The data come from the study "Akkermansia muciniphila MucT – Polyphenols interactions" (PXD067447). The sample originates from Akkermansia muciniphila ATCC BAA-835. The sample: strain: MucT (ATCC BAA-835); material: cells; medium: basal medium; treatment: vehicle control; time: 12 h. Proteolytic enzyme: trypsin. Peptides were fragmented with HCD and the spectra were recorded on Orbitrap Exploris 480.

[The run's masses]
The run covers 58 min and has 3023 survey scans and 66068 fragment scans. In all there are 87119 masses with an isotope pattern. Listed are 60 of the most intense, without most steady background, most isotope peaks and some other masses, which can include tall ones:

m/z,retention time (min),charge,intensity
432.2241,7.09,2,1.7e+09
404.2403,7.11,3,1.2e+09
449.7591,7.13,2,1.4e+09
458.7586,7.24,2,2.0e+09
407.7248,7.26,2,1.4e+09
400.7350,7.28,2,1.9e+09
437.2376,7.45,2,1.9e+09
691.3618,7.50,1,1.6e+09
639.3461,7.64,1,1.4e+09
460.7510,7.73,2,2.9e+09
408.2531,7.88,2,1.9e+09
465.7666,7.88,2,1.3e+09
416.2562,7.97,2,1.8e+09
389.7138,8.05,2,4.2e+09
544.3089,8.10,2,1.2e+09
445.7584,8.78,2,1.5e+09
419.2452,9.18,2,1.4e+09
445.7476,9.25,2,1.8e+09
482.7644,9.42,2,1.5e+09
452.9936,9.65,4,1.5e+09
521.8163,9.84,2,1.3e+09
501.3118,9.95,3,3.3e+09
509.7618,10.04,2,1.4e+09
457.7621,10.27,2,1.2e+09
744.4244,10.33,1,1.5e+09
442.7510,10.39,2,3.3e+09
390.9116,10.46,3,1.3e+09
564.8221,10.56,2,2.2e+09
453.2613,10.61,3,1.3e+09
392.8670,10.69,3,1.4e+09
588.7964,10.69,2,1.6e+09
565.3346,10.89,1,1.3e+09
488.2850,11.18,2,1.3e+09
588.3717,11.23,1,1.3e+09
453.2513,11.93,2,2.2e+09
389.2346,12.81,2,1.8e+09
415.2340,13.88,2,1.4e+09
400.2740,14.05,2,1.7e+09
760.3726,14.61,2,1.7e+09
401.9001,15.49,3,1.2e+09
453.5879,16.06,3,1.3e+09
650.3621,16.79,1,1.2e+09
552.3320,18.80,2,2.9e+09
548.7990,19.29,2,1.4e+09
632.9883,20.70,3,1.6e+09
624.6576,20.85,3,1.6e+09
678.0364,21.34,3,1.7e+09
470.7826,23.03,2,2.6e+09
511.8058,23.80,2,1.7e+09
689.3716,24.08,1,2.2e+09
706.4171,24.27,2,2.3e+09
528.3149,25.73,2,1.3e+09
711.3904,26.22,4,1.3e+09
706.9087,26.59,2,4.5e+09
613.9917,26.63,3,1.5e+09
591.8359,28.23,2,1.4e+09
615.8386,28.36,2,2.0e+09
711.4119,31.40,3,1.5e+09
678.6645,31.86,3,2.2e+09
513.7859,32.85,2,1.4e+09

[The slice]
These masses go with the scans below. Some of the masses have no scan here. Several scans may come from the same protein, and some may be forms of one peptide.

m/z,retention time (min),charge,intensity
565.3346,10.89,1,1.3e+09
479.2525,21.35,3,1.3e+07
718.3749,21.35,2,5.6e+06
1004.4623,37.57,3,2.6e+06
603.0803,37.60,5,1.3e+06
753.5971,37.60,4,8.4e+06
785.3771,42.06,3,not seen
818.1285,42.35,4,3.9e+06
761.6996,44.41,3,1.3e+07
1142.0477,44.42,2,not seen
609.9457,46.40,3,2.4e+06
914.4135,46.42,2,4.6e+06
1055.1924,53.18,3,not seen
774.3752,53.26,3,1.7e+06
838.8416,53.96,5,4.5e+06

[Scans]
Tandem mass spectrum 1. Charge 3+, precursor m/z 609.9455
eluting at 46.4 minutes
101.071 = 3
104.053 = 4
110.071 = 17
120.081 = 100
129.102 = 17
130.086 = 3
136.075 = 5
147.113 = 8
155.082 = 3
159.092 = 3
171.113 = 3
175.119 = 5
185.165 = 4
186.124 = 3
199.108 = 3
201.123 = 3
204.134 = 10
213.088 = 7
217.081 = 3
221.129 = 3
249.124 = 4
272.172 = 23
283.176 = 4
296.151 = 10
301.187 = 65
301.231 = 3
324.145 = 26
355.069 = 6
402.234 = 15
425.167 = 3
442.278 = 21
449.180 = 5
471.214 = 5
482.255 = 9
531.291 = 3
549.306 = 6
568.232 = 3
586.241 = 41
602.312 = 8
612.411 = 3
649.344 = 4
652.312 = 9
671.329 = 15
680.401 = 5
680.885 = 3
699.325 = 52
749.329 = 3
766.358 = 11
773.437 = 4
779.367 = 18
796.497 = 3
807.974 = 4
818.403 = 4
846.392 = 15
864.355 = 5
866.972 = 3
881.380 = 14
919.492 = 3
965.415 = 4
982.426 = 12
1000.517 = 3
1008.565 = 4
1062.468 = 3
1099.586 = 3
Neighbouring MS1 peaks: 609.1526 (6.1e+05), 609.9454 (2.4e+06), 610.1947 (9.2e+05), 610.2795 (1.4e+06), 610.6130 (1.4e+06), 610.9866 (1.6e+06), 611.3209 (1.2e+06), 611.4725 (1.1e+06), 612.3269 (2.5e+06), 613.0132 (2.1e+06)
Candidate peptides:
#1 HWFDIFTDNCFTPGK	firm
From: N-acylglucosamine 2-epimerase (Amuc_1947, B2UNP4)
Peak identities: imm(H) = 110.071 | imm(F) = 120.081 | y1-18 = 129.102 | y1-17 = 130.086 | y1 = 147.113 | internal PG = 155.082 | imm(W) = 159.092 | internal TP-28 = 171.113 | y2-18 = 186.124 | internal TP = 199.108 | y2 = 204.134 | internal TD = 217.081 | internal FT-28 = 221.129 | internal FT = 249.124 | y3-18 = 283.176 | a2 = 296.151 | y3 = 301.187 | b2 = 324.145 | y4 = 402.234 | internal WFD = 449.180 | b3 = 471.214 | y5-18 = 531.291 | y5 = 549.306 | b4-18 = 568.232 | b4 = 586.241 | y6 = 652.312 | a5 = 671.329 | b5 = 699.325 | y7-17 = 749.329 | y7 = 766.358 | a6 = 818.403 | b6 = 846.392 | y8-17 = 864.355 | y8 = 881.380 | y9 = 982.426 | b8 = 1062.468

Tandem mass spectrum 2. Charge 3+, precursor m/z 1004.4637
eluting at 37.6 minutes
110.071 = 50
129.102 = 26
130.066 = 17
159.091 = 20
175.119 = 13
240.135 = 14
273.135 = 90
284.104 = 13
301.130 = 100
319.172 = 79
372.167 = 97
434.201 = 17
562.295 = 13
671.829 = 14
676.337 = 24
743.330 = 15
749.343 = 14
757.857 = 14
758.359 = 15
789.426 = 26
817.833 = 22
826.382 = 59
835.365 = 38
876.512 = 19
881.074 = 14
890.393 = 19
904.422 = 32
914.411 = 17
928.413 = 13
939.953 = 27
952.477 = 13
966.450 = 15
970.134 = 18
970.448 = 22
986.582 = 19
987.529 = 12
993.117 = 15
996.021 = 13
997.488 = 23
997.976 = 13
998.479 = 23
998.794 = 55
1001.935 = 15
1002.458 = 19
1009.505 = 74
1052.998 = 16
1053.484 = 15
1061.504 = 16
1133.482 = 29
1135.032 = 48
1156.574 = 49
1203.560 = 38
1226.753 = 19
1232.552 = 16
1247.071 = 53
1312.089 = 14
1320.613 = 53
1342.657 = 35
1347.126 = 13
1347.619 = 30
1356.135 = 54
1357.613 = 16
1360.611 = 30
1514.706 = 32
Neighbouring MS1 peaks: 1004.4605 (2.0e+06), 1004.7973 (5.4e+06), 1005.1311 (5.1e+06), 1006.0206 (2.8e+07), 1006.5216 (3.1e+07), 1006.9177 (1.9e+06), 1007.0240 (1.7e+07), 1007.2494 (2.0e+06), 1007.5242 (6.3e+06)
Candidate peptides:
#1 NWAFSHFQDVQHGDWFGYLNKDGSR	firm
From: N-acylglucosamine 2-epimerase (Amuc_1947, B2UNP4)
Peak identities: imm(H) = 110.071 | imm(W) = 159.091 | y1 = 175.119 | a2 = 273.135 | b2-17 = 284.104 | b2 = 301.130 | y3 = 319.172 | b3 = 372.167 | y4 = 434.201 | y5 = 562.295 | y11^2 = 671.829 | y6 = 676.337 | b6 = 743.330 | b12^2 = 749.343 | y13^2 = 757.857 | y13^2+i = 758.359 | y7 = 789.426 | y14^2 = 826.382 | b14^2 = 835.365 | b7 = 890.393 | y23^3 = 904.422 | b15^2 = 928.413 | y16^2 = 939.953 | y8 = 952.477 | y24^3 = 966.450 | precursor-17^3 = 998.794 | b16^2 = 1001.935 | y9 = 1009.505 | y18-17^2 = 1052.998 | y18^2 = 1061.504 | b9 = 1133.482 | y19^2 = 1135.032 | y10 = 1156.574 | y20^2 = 1203.560 | b10 = 1232.552 | y21^2 = 1247.071 | y22-17^2 = 1312.089 | y22^2 = 1320.613 | y11 = 1342.657 | b22^2 = 1347.126 | y23-17^2 = 1347.619 | y23^2 = 1356.135 | b11 = 1360.611 | y13 = 1514.706

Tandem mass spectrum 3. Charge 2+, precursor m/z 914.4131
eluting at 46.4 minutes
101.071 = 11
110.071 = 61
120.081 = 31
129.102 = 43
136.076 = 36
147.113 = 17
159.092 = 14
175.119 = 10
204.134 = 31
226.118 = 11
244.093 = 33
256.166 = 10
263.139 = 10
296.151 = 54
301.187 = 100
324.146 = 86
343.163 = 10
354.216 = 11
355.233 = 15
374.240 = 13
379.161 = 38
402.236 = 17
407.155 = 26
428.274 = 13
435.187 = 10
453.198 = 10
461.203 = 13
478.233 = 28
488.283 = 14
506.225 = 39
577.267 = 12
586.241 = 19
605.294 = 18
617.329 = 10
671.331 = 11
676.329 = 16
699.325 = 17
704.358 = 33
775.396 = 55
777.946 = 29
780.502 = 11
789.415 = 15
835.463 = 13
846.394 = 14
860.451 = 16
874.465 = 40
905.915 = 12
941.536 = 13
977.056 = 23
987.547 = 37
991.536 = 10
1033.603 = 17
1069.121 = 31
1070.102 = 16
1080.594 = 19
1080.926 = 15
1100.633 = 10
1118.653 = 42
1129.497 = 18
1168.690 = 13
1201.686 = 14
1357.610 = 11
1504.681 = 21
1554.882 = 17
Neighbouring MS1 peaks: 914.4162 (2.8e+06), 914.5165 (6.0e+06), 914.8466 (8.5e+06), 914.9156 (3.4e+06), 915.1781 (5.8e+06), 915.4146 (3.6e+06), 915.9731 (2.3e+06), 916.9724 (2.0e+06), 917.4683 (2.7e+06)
Same neutral mass as scan 1, at another charge and at about the same time. Recurring here: scan 1's b2, b4, b5, b6, y1, y2, y3 and y4.
Candidate peptides:
#1 HWFDIFTDNCFTPGK	firm
From: N-acylglucosamine 2-epimerase (Amuc_1947, B2UNP4)
Peak identities: imm(H) = 110.071 | imm(F) = 120.081 | y1-18 = 129.102 | y1 = 147.113 | imm(W) = 159.092 | y2 = 204.134 | a2 = 296.151 | y3 = 301.187 | b2 = 324.146 | y4 = 402.236 | b4 = 586.241 | a5 = 671.331 | b5 = 699.325 | b6 = 846.394 | y10 = 1129.497 | y12 = 1357.610 | y13 = 1504.681
Probably co-isolated: AGDYVVALAIVDPQKTLLVASENGLGK/3 at m/z 914.51, with b3 = 244.093 | y4 = 374.240 | b4 = 407.155 | y5 = 488.283 | b5 = 506.225 | b6 = 605.294 | y6 = 617.329 | b7 = 676.329 | y7 = 704.358 | y8 = 775.396 | b8 = 789.415 | b9 = 860.451 | y9 = 874.465 | y10 = 987.547 | y11 = 1100.633 | y12 = 1201.686 | y15 = 1554.882

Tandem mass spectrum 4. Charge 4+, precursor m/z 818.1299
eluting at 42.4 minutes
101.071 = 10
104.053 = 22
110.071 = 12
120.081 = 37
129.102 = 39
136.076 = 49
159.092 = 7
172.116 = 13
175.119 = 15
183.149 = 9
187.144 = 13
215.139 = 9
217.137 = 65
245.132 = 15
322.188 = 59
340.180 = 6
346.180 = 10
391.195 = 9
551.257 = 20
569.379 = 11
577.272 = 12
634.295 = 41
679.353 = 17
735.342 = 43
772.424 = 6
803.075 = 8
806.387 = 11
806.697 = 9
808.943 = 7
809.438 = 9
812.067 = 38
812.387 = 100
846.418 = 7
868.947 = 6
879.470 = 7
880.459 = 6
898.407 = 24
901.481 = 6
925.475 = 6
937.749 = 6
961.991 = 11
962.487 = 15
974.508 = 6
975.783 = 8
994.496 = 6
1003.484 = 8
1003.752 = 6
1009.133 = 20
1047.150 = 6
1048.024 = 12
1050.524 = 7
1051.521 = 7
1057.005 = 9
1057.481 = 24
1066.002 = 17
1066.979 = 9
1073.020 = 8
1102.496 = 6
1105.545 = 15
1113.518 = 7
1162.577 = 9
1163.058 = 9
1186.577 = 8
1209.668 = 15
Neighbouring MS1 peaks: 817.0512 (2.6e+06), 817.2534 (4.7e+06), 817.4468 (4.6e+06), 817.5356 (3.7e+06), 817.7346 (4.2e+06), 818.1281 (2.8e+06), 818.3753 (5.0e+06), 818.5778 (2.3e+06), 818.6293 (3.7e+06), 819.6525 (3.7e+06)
Candidate peptides:
#1 MITLNTAQEMRKYLEDDDGFYTGWTDR	good
From: N-acylglucosamine 2-epimerase (Amuc_1947, B2UNP4)
Peak identities: imm(Q) = 101.071 | imm(M) = 104.053 | imm(F) = 120.081 | imm(Y) = 136.076 | imm(W) = 159.092 | y1 = 175.119 | a2 = 217.137 | b2 = 245.132 | b3 = 346.180 | y3 = 391.195 | y4 = 577.272 | y5 = 634.295 | y6 = 735.342 | y7 = 898.407 | y23^3 = 937.749 | y25^3 = 1009.133 | y9 = 1102.496

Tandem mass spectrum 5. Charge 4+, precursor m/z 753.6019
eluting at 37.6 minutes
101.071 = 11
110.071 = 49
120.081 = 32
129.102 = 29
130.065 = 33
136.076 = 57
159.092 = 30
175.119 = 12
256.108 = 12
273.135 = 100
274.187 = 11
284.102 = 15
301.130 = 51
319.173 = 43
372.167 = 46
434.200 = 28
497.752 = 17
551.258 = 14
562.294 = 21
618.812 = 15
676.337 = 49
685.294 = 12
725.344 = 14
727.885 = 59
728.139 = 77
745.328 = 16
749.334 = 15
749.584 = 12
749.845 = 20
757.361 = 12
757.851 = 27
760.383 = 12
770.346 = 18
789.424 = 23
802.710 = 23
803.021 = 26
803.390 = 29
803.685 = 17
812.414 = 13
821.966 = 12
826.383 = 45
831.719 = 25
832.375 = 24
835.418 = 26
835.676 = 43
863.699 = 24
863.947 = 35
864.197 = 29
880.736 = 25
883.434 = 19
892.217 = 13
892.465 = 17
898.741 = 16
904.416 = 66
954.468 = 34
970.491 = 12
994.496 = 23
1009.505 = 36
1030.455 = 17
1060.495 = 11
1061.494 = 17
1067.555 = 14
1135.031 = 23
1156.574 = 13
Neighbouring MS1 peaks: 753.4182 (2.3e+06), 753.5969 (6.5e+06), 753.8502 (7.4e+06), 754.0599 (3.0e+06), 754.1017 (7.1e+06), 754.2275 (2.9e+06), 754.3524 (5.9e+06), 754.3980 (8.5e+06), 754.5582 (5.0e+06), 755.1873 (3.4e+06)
Same neutral mass as scan 2, at another charge and at about the same time. Shared peaks include that scan's y7, y9, y10, y13^2, y14^2, y18^2, y19^2 and y23^3.
Candidate peptides:
#1 NWAFSHFQDVQHGDWFGYLNKDGSR	good
From: N-acylglucosamine 2-epimerase (Amuc_1947, B2UNP4)
Peak identities: imm(Q) = 101.071 | imm(H) = 110.071 | imm(F) = 120.081 | imm(Y) = 136.076 | imm(W) = 159.092 | y1 = 175.119 | a2 = 273.135 | b2-17 = 284.102 | b2 = 301.130 | y3 = 319.173 | b3 = 372.167 | y4 = 434.200 | y14^3 = 551.258 | y5 = 562.294 | y6 = 676.337 | b12^2 = 749.334 | y13^2 = 757.851 | y7 = 789.424 | y20^3 = 802.710 | y14^2 = 826.383 | y21^3 = 831.719 | y22^3 = 880.736 | y23^3 = 904.416 | y9 = 1009.505 | b17^2 = 1030.455 | y18^2 = 1061.494 | y19^2 = 1135.031 | y10 = 1156.574

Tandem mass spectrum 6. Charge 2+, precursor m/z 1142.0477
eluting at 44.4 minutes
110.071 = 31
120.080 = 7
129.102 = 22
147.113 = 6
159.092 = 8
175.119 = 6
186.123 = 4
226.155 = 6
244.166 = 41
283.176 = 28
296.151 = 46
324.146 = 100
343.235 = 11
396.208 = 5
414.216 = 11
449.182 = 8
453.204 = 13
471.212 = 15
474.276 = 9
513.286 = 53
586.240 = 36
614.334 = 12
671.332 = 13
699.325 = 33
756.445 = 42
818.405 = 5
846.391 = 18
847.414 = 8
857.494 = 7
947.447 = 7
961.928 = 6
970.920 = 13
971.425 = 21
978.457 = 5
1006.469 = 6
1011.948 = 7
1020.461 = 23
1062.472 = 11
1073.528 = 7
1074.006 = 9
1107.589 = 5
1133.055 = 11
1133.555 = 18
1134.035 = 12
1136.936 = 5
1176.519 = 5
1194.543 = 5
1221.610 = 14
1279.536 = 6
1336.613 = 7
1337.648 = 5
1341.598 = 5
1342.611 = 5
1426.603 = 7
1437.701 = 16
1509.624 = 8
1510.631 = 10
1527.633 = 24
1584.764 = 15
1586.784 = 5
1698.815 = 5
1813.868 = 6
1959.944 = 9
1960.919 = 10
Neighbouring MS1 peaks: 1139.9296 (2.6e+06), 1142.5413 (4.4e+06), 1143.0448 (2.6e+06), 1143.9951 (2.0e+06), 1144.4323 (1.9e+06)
Against scan 1, this peptide measures about 455.27 Da heavier. Recurring here: scan 1's b2, b3, b4, b5, b6, b8 and y1. Moved by the same mass: scan 1's y3 to 756.445 (y7 here), y4 to 857.494 (y8 here), y6 to 1107.589 (y10 here), y7 to 1221.610 (y11 here), y9 to 1437.701 (y13 here).
Candidate peptides:
#1 HWFDIFTDNCFTPGKMVPK	firm
From: N-acylglucosamine 2-epimerase (Amuc_1947, B2UNP4)
Peak identities: imm(H) = 110.071 | imm(F) = 120.080 | y1-18 = 129.102 | y1 = 147.113 | imm(W) = 159.092 | internal GK = 186.123 | y2-18 = 226.155 | y2 = 244.166 | internal PGK = 283.176 | a2 = 296.151 | b2 = 324.146 | y3 = 343.235 | internal PGKM = 414.216 | internal WFD = 449.182 | b3-18 = 453.204 | b3 = 471.212 | y4 = 474.276 | internal PGKMV = 513.286 | b4 = 586.240 | a5 = 671.332 | b5 = 699.325 | y7 = 756.445 | a6 = 818.405 | b6 = 846.391 | y8 = 857.494 | b7 = 947.447 | b16-18^2 = 961.928 | b16^2 = 970.920 | b16^2+i = 971.425 | b17-17^2 = 1011.948 | b17^2 = 1020.461 | b8 = 1062.472 | y18^2 = 1073.528 | y10 = 1107.589 | precursor-18^2 = 1133.055 | precursor-18^2+i = 1133.555 | b9 = 1176.519 | y11 = 1221.610 | b10 = 1279.536 | y12 = 1336.613 | b11 = 1426.603 | y13 = 1437.701 | b12-18 = 1509.624 | b12-17 = 1510.631 | b12 = 1527.633 | y14 = 1584.764 | y17 = 1959.944

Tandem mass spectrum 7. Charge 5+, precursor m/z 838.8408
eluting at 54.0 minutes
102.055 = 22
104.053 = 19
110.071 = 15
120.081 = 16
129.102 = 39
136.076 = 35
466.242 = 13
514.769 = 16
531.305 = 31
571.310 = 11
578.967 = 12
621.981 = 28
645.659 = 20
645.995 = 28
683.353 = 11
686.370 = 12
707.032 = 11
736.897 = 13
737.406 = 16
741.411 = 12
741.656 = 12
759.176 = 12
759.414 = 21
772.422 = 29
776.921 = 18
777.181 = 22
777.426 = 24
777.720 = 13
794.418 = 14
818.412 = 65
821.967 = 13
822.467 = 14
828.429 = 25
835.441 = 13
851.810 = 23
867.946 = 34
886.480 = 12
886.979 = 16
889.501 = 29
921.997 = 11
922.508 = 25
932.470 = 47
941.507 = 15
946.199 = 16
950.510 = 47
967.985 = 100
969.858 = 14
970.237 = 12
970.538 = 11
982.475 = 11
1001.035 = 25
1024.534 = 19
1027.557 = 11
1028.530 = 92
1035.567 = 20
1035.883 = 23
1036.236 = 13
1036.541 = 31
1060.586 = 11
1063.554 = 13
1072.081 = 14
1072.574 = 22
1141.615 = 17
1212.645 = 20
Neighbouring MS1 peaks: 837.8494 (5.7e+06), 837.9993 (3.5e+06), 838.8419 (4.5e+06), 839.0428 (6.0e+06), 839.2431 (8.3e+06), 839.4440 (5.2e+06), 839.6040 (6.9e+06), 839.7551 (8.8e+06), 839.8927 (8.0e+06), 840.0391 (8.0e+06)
Candidate peptides: unknown

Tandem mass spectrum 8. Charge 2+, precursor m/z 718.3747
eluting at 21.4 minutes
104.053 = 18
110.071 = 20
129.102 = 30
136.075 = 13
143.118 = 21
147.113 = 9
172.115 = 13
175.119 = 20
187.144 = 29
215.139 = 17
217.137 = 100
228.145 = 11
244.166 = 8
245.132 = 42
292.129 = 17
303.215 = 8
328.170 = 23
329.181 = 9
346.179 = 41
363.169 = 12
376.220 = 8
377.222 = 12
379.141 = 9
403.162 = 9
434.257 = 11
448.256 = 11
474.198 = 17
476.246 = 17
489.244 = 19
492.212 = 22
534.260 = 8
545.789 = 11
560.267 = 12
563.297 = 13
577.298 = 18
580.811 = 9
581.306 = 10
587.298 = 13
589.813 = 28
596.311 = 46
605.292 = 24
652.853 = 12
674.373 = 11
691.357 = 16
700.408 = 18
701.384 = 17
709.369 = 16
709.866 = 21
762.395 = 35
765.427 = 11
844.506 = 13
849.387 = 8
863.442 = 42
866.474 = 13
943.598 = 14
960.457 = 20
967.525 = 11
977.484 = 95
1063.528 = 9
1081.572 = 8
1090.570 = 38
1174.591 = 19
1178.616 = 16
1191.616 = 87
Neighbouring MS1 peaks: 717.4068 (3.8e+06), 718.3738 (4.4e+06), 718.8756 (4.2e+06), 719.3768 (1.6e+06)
Candidate peptides:
#1 MITLNTAQEMRK	firm
From: N-acylglucosamine 2-epimerase (Amuc_1947, B2UNP4)
Peak identities: imm(M) = 104.053 | y1-18 = 129.102 | y1 = 147.113 | internal IT-28 = 187.144 | internal IT = 215.139 | a2 = 217.137 | b2 = 245.132 | y2 = 303.215 | b3-18 = 328.170 | internal TLN = 329.181 | b3 = 346.179 | y3 = 434.257 | y8^2 = 489.244 | y9^2 = 545.789 | y4 = 563.297 | y10^2 = 596.311 | y11^2 = 652.853 | y5 = 691.357 | precursor-18^2 = 709.369 | precursor-17^2 = 709.866 | y6 = 762.395 | y7 = 863.442 | y8-17 = 960.457 | y8 = 977.484 | y9 = 1090.570 | y10-17 = 1174.591 | y10 = 1191.616

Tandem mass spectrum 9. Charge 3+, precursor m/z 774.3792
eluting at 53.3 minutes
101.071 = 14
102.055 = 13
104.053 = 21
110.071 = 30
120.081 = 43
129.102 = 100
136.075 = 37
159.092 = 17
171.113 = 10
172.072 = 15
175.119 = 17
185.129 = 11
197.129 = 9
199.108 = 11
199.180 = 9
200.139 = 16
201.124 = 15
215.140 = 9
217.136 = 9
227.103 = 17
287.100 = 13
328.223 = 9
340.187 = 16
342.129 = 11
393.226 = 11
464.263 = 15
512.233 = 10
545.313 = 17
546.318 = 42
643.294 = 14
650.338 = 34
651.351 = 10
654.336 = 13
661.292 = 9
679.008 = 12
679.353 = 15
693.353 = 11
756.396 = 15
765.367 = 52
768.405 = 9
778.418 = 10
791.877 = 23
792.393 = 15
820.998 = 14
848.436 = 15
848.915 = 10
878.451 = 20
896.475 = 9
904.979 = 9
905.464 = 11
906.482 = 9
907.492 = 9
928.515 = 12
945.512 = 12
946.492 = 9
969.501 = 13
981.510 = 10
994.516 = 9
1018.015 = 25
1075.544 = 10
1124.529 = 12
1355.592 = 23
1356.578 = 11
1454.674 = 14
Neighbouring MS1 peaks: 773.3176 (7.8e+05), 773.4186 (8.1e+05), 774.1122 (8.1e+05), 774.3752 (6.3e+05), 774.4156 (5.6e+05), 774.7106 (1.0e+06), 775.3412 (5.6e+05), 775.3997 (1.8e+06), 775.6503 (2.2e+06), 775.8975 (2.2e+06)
Candidate peptides:
#1 GNDPELIKVGC[+71.0371]DMIDWAFAR	fair
From: N-acylglucosamine 2-epimerase (Amuc_1947, B2UNP4), if the peptide is right
Peak identities: imm(E) = 102.055 | imm(M) = 104.053 | imm(F) = 120.081 | imm(W) = 159.092 | b2 = 172.072 | y1 = 175.119 | b3 = 287.100 | internal PEL = 340.187 | internal DPE = 342.129 | y3 = 393.226 | y4 = 464.263 | y5 = 650.338 | y17^3 = 679.008 | y6 = 765.367 | y13^2 = 791.877 | y14^2 = 848.436 | y7 = 878.451 | y15^2 = 904.979 | y16^2 = 969.501 | y17^2 = 1018.015 | y18^2 = 1075.544 | y9 = 1124.529 | y11 = 1355.592 | y12 = 1454.674

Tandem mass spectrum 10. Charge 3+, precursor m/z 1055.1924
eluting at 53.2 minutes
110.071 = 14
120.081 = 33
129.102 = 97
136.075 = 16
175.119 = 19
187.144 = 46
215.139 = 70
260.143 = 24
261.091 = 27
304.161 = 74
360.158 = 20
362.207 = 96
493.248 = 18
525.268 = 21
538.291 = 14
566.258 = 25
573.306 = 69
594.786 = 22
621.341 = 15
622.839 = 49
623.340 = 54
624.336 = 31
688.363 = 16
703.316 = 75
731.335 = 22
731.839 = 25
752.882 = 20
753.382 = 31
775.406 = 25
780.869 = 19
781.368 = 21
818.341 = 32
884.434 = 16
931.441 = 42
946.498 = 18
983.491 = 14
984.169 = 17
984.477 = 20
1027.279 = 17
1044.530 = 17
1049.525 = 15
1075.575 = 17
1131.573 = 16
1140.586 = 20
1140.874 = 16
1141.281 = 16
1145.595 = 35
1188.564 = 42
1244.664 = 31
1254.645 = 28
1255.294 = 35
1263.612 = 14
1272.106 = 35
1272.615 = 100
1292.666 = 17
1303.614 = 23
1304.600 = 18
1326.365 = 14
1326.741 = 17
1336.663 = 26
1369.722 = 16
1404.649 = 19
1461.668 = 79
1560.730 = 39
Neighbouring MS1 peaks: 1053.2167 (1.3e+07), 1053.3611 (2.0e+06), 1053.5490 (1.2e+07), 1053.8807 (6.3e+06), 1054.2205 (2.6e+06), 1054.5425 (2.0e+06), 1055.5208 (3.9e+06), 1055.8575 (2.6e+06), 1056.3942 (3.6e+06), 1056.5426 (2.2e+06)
Candidate peptides:
#1 TLFMKPDIQAVMEVVGTDGSIIDHFDER	firm
From: N-acylglucosamine 2-epimerase (Amuc_1947, B2UNP4)
Peak identities: imm(H) = 110.071 | imm(F) = 120.081 | y1 = 175.119 | a2 = 187.144 | b2 = 215.139 | internal MK = 260.143 | internal ME = 261.091 | y2 = 304.161 | internal VME = 360.158 | b3 = 362.207 | b4 = 493.248 | internal PDIQA = 525.268 | y4 = 566.258 | b10^2 = 573.306 | y10^2 = 594.786 | b5 = 621.341 | b11^2 = 622.839 | b11^2+i = 623.340 | internal PDIQAV = 624.336 | b12^2 = 688.363 | y5 = 703.316 | y13^2 = 731.335 | y13^2+i = 731.839 | b13^2 = 752.882 | b13^2+i = 753.382 | y14^2 = 780.869 | y14^2+i = 781.368 | y6 = 818.341 | b8 = 946.498 | precursor-17^3 = 1049.525 | b10 = 1145.595 | y10 = 1188.564 | b11 = 1244.664 | y23^2 = 1272.106 | y23^2+i = 1272.615 | y12 = 1404.649 | y13 = 1461.668 | y14 = 1560.730

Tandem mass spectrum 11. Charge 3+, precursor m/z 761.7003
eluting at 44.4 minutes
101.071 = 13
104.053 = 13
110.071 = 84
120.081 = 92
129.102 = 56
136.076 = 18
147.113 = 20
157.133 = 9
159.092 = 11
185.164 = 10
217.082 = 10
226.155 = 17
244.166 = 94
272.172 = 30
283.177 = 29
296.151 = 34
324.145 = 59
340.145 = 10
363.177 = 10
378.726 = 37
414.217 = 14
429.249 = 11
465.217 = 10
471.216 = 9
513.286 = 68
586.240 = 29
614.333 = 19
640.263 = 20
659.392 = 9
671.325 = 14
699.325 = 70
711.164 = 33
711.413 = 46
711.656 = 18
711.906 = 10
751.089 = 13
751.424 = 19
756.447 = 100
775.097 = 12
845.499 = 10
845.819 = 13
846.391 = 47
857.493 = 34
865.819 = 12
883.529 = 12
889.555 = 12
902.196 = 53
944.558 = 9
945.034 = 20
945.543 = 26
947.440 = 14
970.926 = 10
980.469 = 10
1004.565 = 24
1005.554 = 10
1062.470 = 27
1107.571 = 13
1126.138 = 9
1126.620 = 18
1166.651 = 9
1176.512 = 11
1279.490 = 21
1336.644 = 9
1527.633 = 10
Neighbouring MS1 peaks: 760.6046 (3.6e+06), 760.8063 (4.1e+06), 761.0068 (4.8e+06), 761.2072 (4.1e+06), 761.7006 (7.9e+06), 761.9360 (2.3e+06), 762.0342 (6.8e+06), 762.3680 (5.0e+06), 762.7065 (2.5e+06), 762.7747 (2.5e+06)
Same neutral mass as scan 6, in a different charge state and at about the same time. The peaks in common include scan 6's b9, b12, b16^2, y1, y2, y7, y8 and y10.
Candidate peptides:
#1 HWFDIFTDNCFTPGKMVPK	firm
From: N-acylglucosamine 2-epimerase (Amuc_1947, B2UNP4)
Peak identities: imm(M) = 104.053 | imm(H) = 110.071 | imm(F) = 120.081 | y1-18 = 129.102 | y1 = 147.113 | imm(W) = 159.092 | internal TD = 217.082 | y2-18 = 226.155 | y2 = 244.166 | internal PGK = 283.177 | a2 = 296.151 | b2 = 324.145 | y7^2 = 378.726 | internal PGKM = 414.217 | y8^2 = 429.249 | b7-18^2 = 465.217 | b3 = 471.216 | internal PGKMV = 513.286 | b4 = 586.240 | b10^2 = 640.263 | y6 = 659.392 | b5 = 699.325 | y7 = 756.447 | b6 = 846.391 | y8 = 857.493 | b7 = 947.440 | b16^2 = 970.926 | y17^2 = 980.469 | y9 = 1004.565 | b8 = 1062.470 | y10 = 1107.571 | b9 = 1176.512 | y12 = 1336.644 | b12 = 1527.633

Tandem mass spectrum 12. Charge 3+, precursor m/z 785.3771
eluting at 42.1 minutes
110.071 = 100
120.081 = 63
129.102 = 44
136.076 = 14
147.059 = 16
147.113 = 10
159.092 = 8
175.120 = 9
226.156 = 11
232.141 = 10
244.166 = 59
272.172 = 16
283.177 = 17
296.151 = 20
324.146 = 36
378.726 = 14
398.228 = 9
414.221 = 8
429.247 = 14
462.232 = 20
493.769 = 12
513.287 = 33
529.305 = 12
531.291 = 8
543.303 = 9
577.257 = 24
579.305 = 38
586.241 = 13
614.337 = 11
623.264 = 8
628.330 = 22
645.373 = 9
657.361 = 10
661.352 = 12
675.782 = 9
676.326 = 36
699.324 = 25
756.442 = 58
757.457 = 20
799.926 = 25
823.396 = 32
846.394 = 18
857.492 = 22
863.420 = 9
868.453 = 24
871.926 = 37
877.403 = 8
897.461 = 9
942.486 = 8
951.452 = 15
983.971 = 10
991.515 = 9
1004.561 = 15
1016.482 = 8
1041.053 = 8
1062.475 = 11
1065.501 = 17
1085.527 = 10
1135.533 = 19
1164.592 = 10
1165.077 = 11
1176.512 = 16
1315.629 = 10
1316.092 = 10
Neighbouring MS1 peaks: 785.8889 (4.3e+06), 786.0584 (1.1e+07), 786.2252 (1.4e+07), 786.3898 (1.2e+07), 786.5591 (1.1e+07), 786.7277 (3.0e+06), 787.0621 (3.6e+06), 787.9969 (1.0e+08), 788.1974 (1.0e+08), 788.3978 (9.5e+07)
Relative to scan 6, this peptide measures about 71.03 Da heavier. Shared peaks include scan 6's b5, b6, b8, b9, y1, y2, y7 and y8.
Candidate peptides:
#1 HWFDIFTDNC[+71.0371]FTPGKMVPK	good
From: N-acylglucosamine 2-epimerase (Amuc_1947, B2UNP4)
Peak identities: imm(H) = 110.071 | imm(F) = 120.081 | y1-18 = 129.102 | y1 = 147.113 | imm(W) = 159.092 | y2-18 = 226.156 | y2 = 244.166 | internal PGK = 283.177 | a2 = 296.151 | b2 = 324.146 | y7^2 = 378.726 | y8^2 = 429.247 | internal PGKMV = 513.287 | b4 = 586.241 | b10^2 = 675.782 | b5 = 699.324 | y7 = 756.442 | b6 = 846.394 | y8 = 857.492 | y9 = 1004.561 | b8 = 1062.475 | b9 = 1176.512

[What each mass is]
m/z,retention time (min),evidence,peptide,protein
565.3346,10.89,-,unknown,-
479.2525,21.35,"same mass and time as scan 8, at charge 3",MITLNTAQEMRK,N-acylglucosamine 2-epimerase (B2UNP4)
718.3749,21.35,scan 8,MITLNTAQEMRK,N-acylglucosamine 2-epimerase (B2UNP4)
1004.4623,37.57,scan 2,NWAFSHFQDVQHGDWFGYLNKDGSR,N-acylglucosamine 2-epimerase (B2UNP4)
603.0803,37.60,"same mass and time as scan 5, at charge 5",NWAFSHFQDVQHGDWFGYLNKDGSR,N-acylglucosamine 2-epimerase (B2UNP4)
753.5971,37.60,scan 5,NWAFSHFQDVQHGDWFGYLNKDGSR,N-acylglucosamine 2-epimerase (B2UNP4)
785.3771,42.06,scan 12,HWFDIFTDNC[+71.0371]FTPGKMVPK,N-acylglucosamine 2-epimerase (B2UNP4)
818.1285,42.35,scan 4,MITLNTAQEMRKYLEDDDGFYTGWTDR,N-acylglucosamine 2-epimerase (B2UNP4)
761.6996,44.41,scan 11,HWFDIFTDNCFTPGKMVPK,N-acylglucosamine 2-epimerase (B2UNP4)
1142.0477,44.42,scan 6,HWFDIFTDNCFTPGKMVPK,N-acylglucosamine 2-epimerase (B2UNP4)
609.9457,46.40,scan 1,HWFDIFTDNCFTPGK,N-acylglucosamine 2-epimerase (B2UNP4)
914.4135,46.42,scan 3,HWFDIFTDNCFTPGK,N-acylglucosamine 2-epimerase (B2UNP4)
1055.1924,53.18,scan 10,TLFMKPDIQAVMEVVGTDGSIIDHFDER,N-acylglucosamine 2-epimerase (B2UNP4)
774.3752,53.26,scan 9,GNDPELIKVGC[+71.0371]DMIDWAFAR (uncertain),"N-acylglucosamine 2-epimerase (B2UNP4), if the peptide is right"
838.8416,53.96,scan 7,unknown,-

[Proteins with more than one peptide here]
- Scans 1, 2, 3, 4, 5, 6, 8, 10, 11 and 12: 6 peptides of N-acylglucosamine 2-epimerase (Amuc_1947, B2UNP4). These scans cover residues 146-164, 178-204, 211-238 and 340-364 of its 393 residues. Scan 9 may belong here too.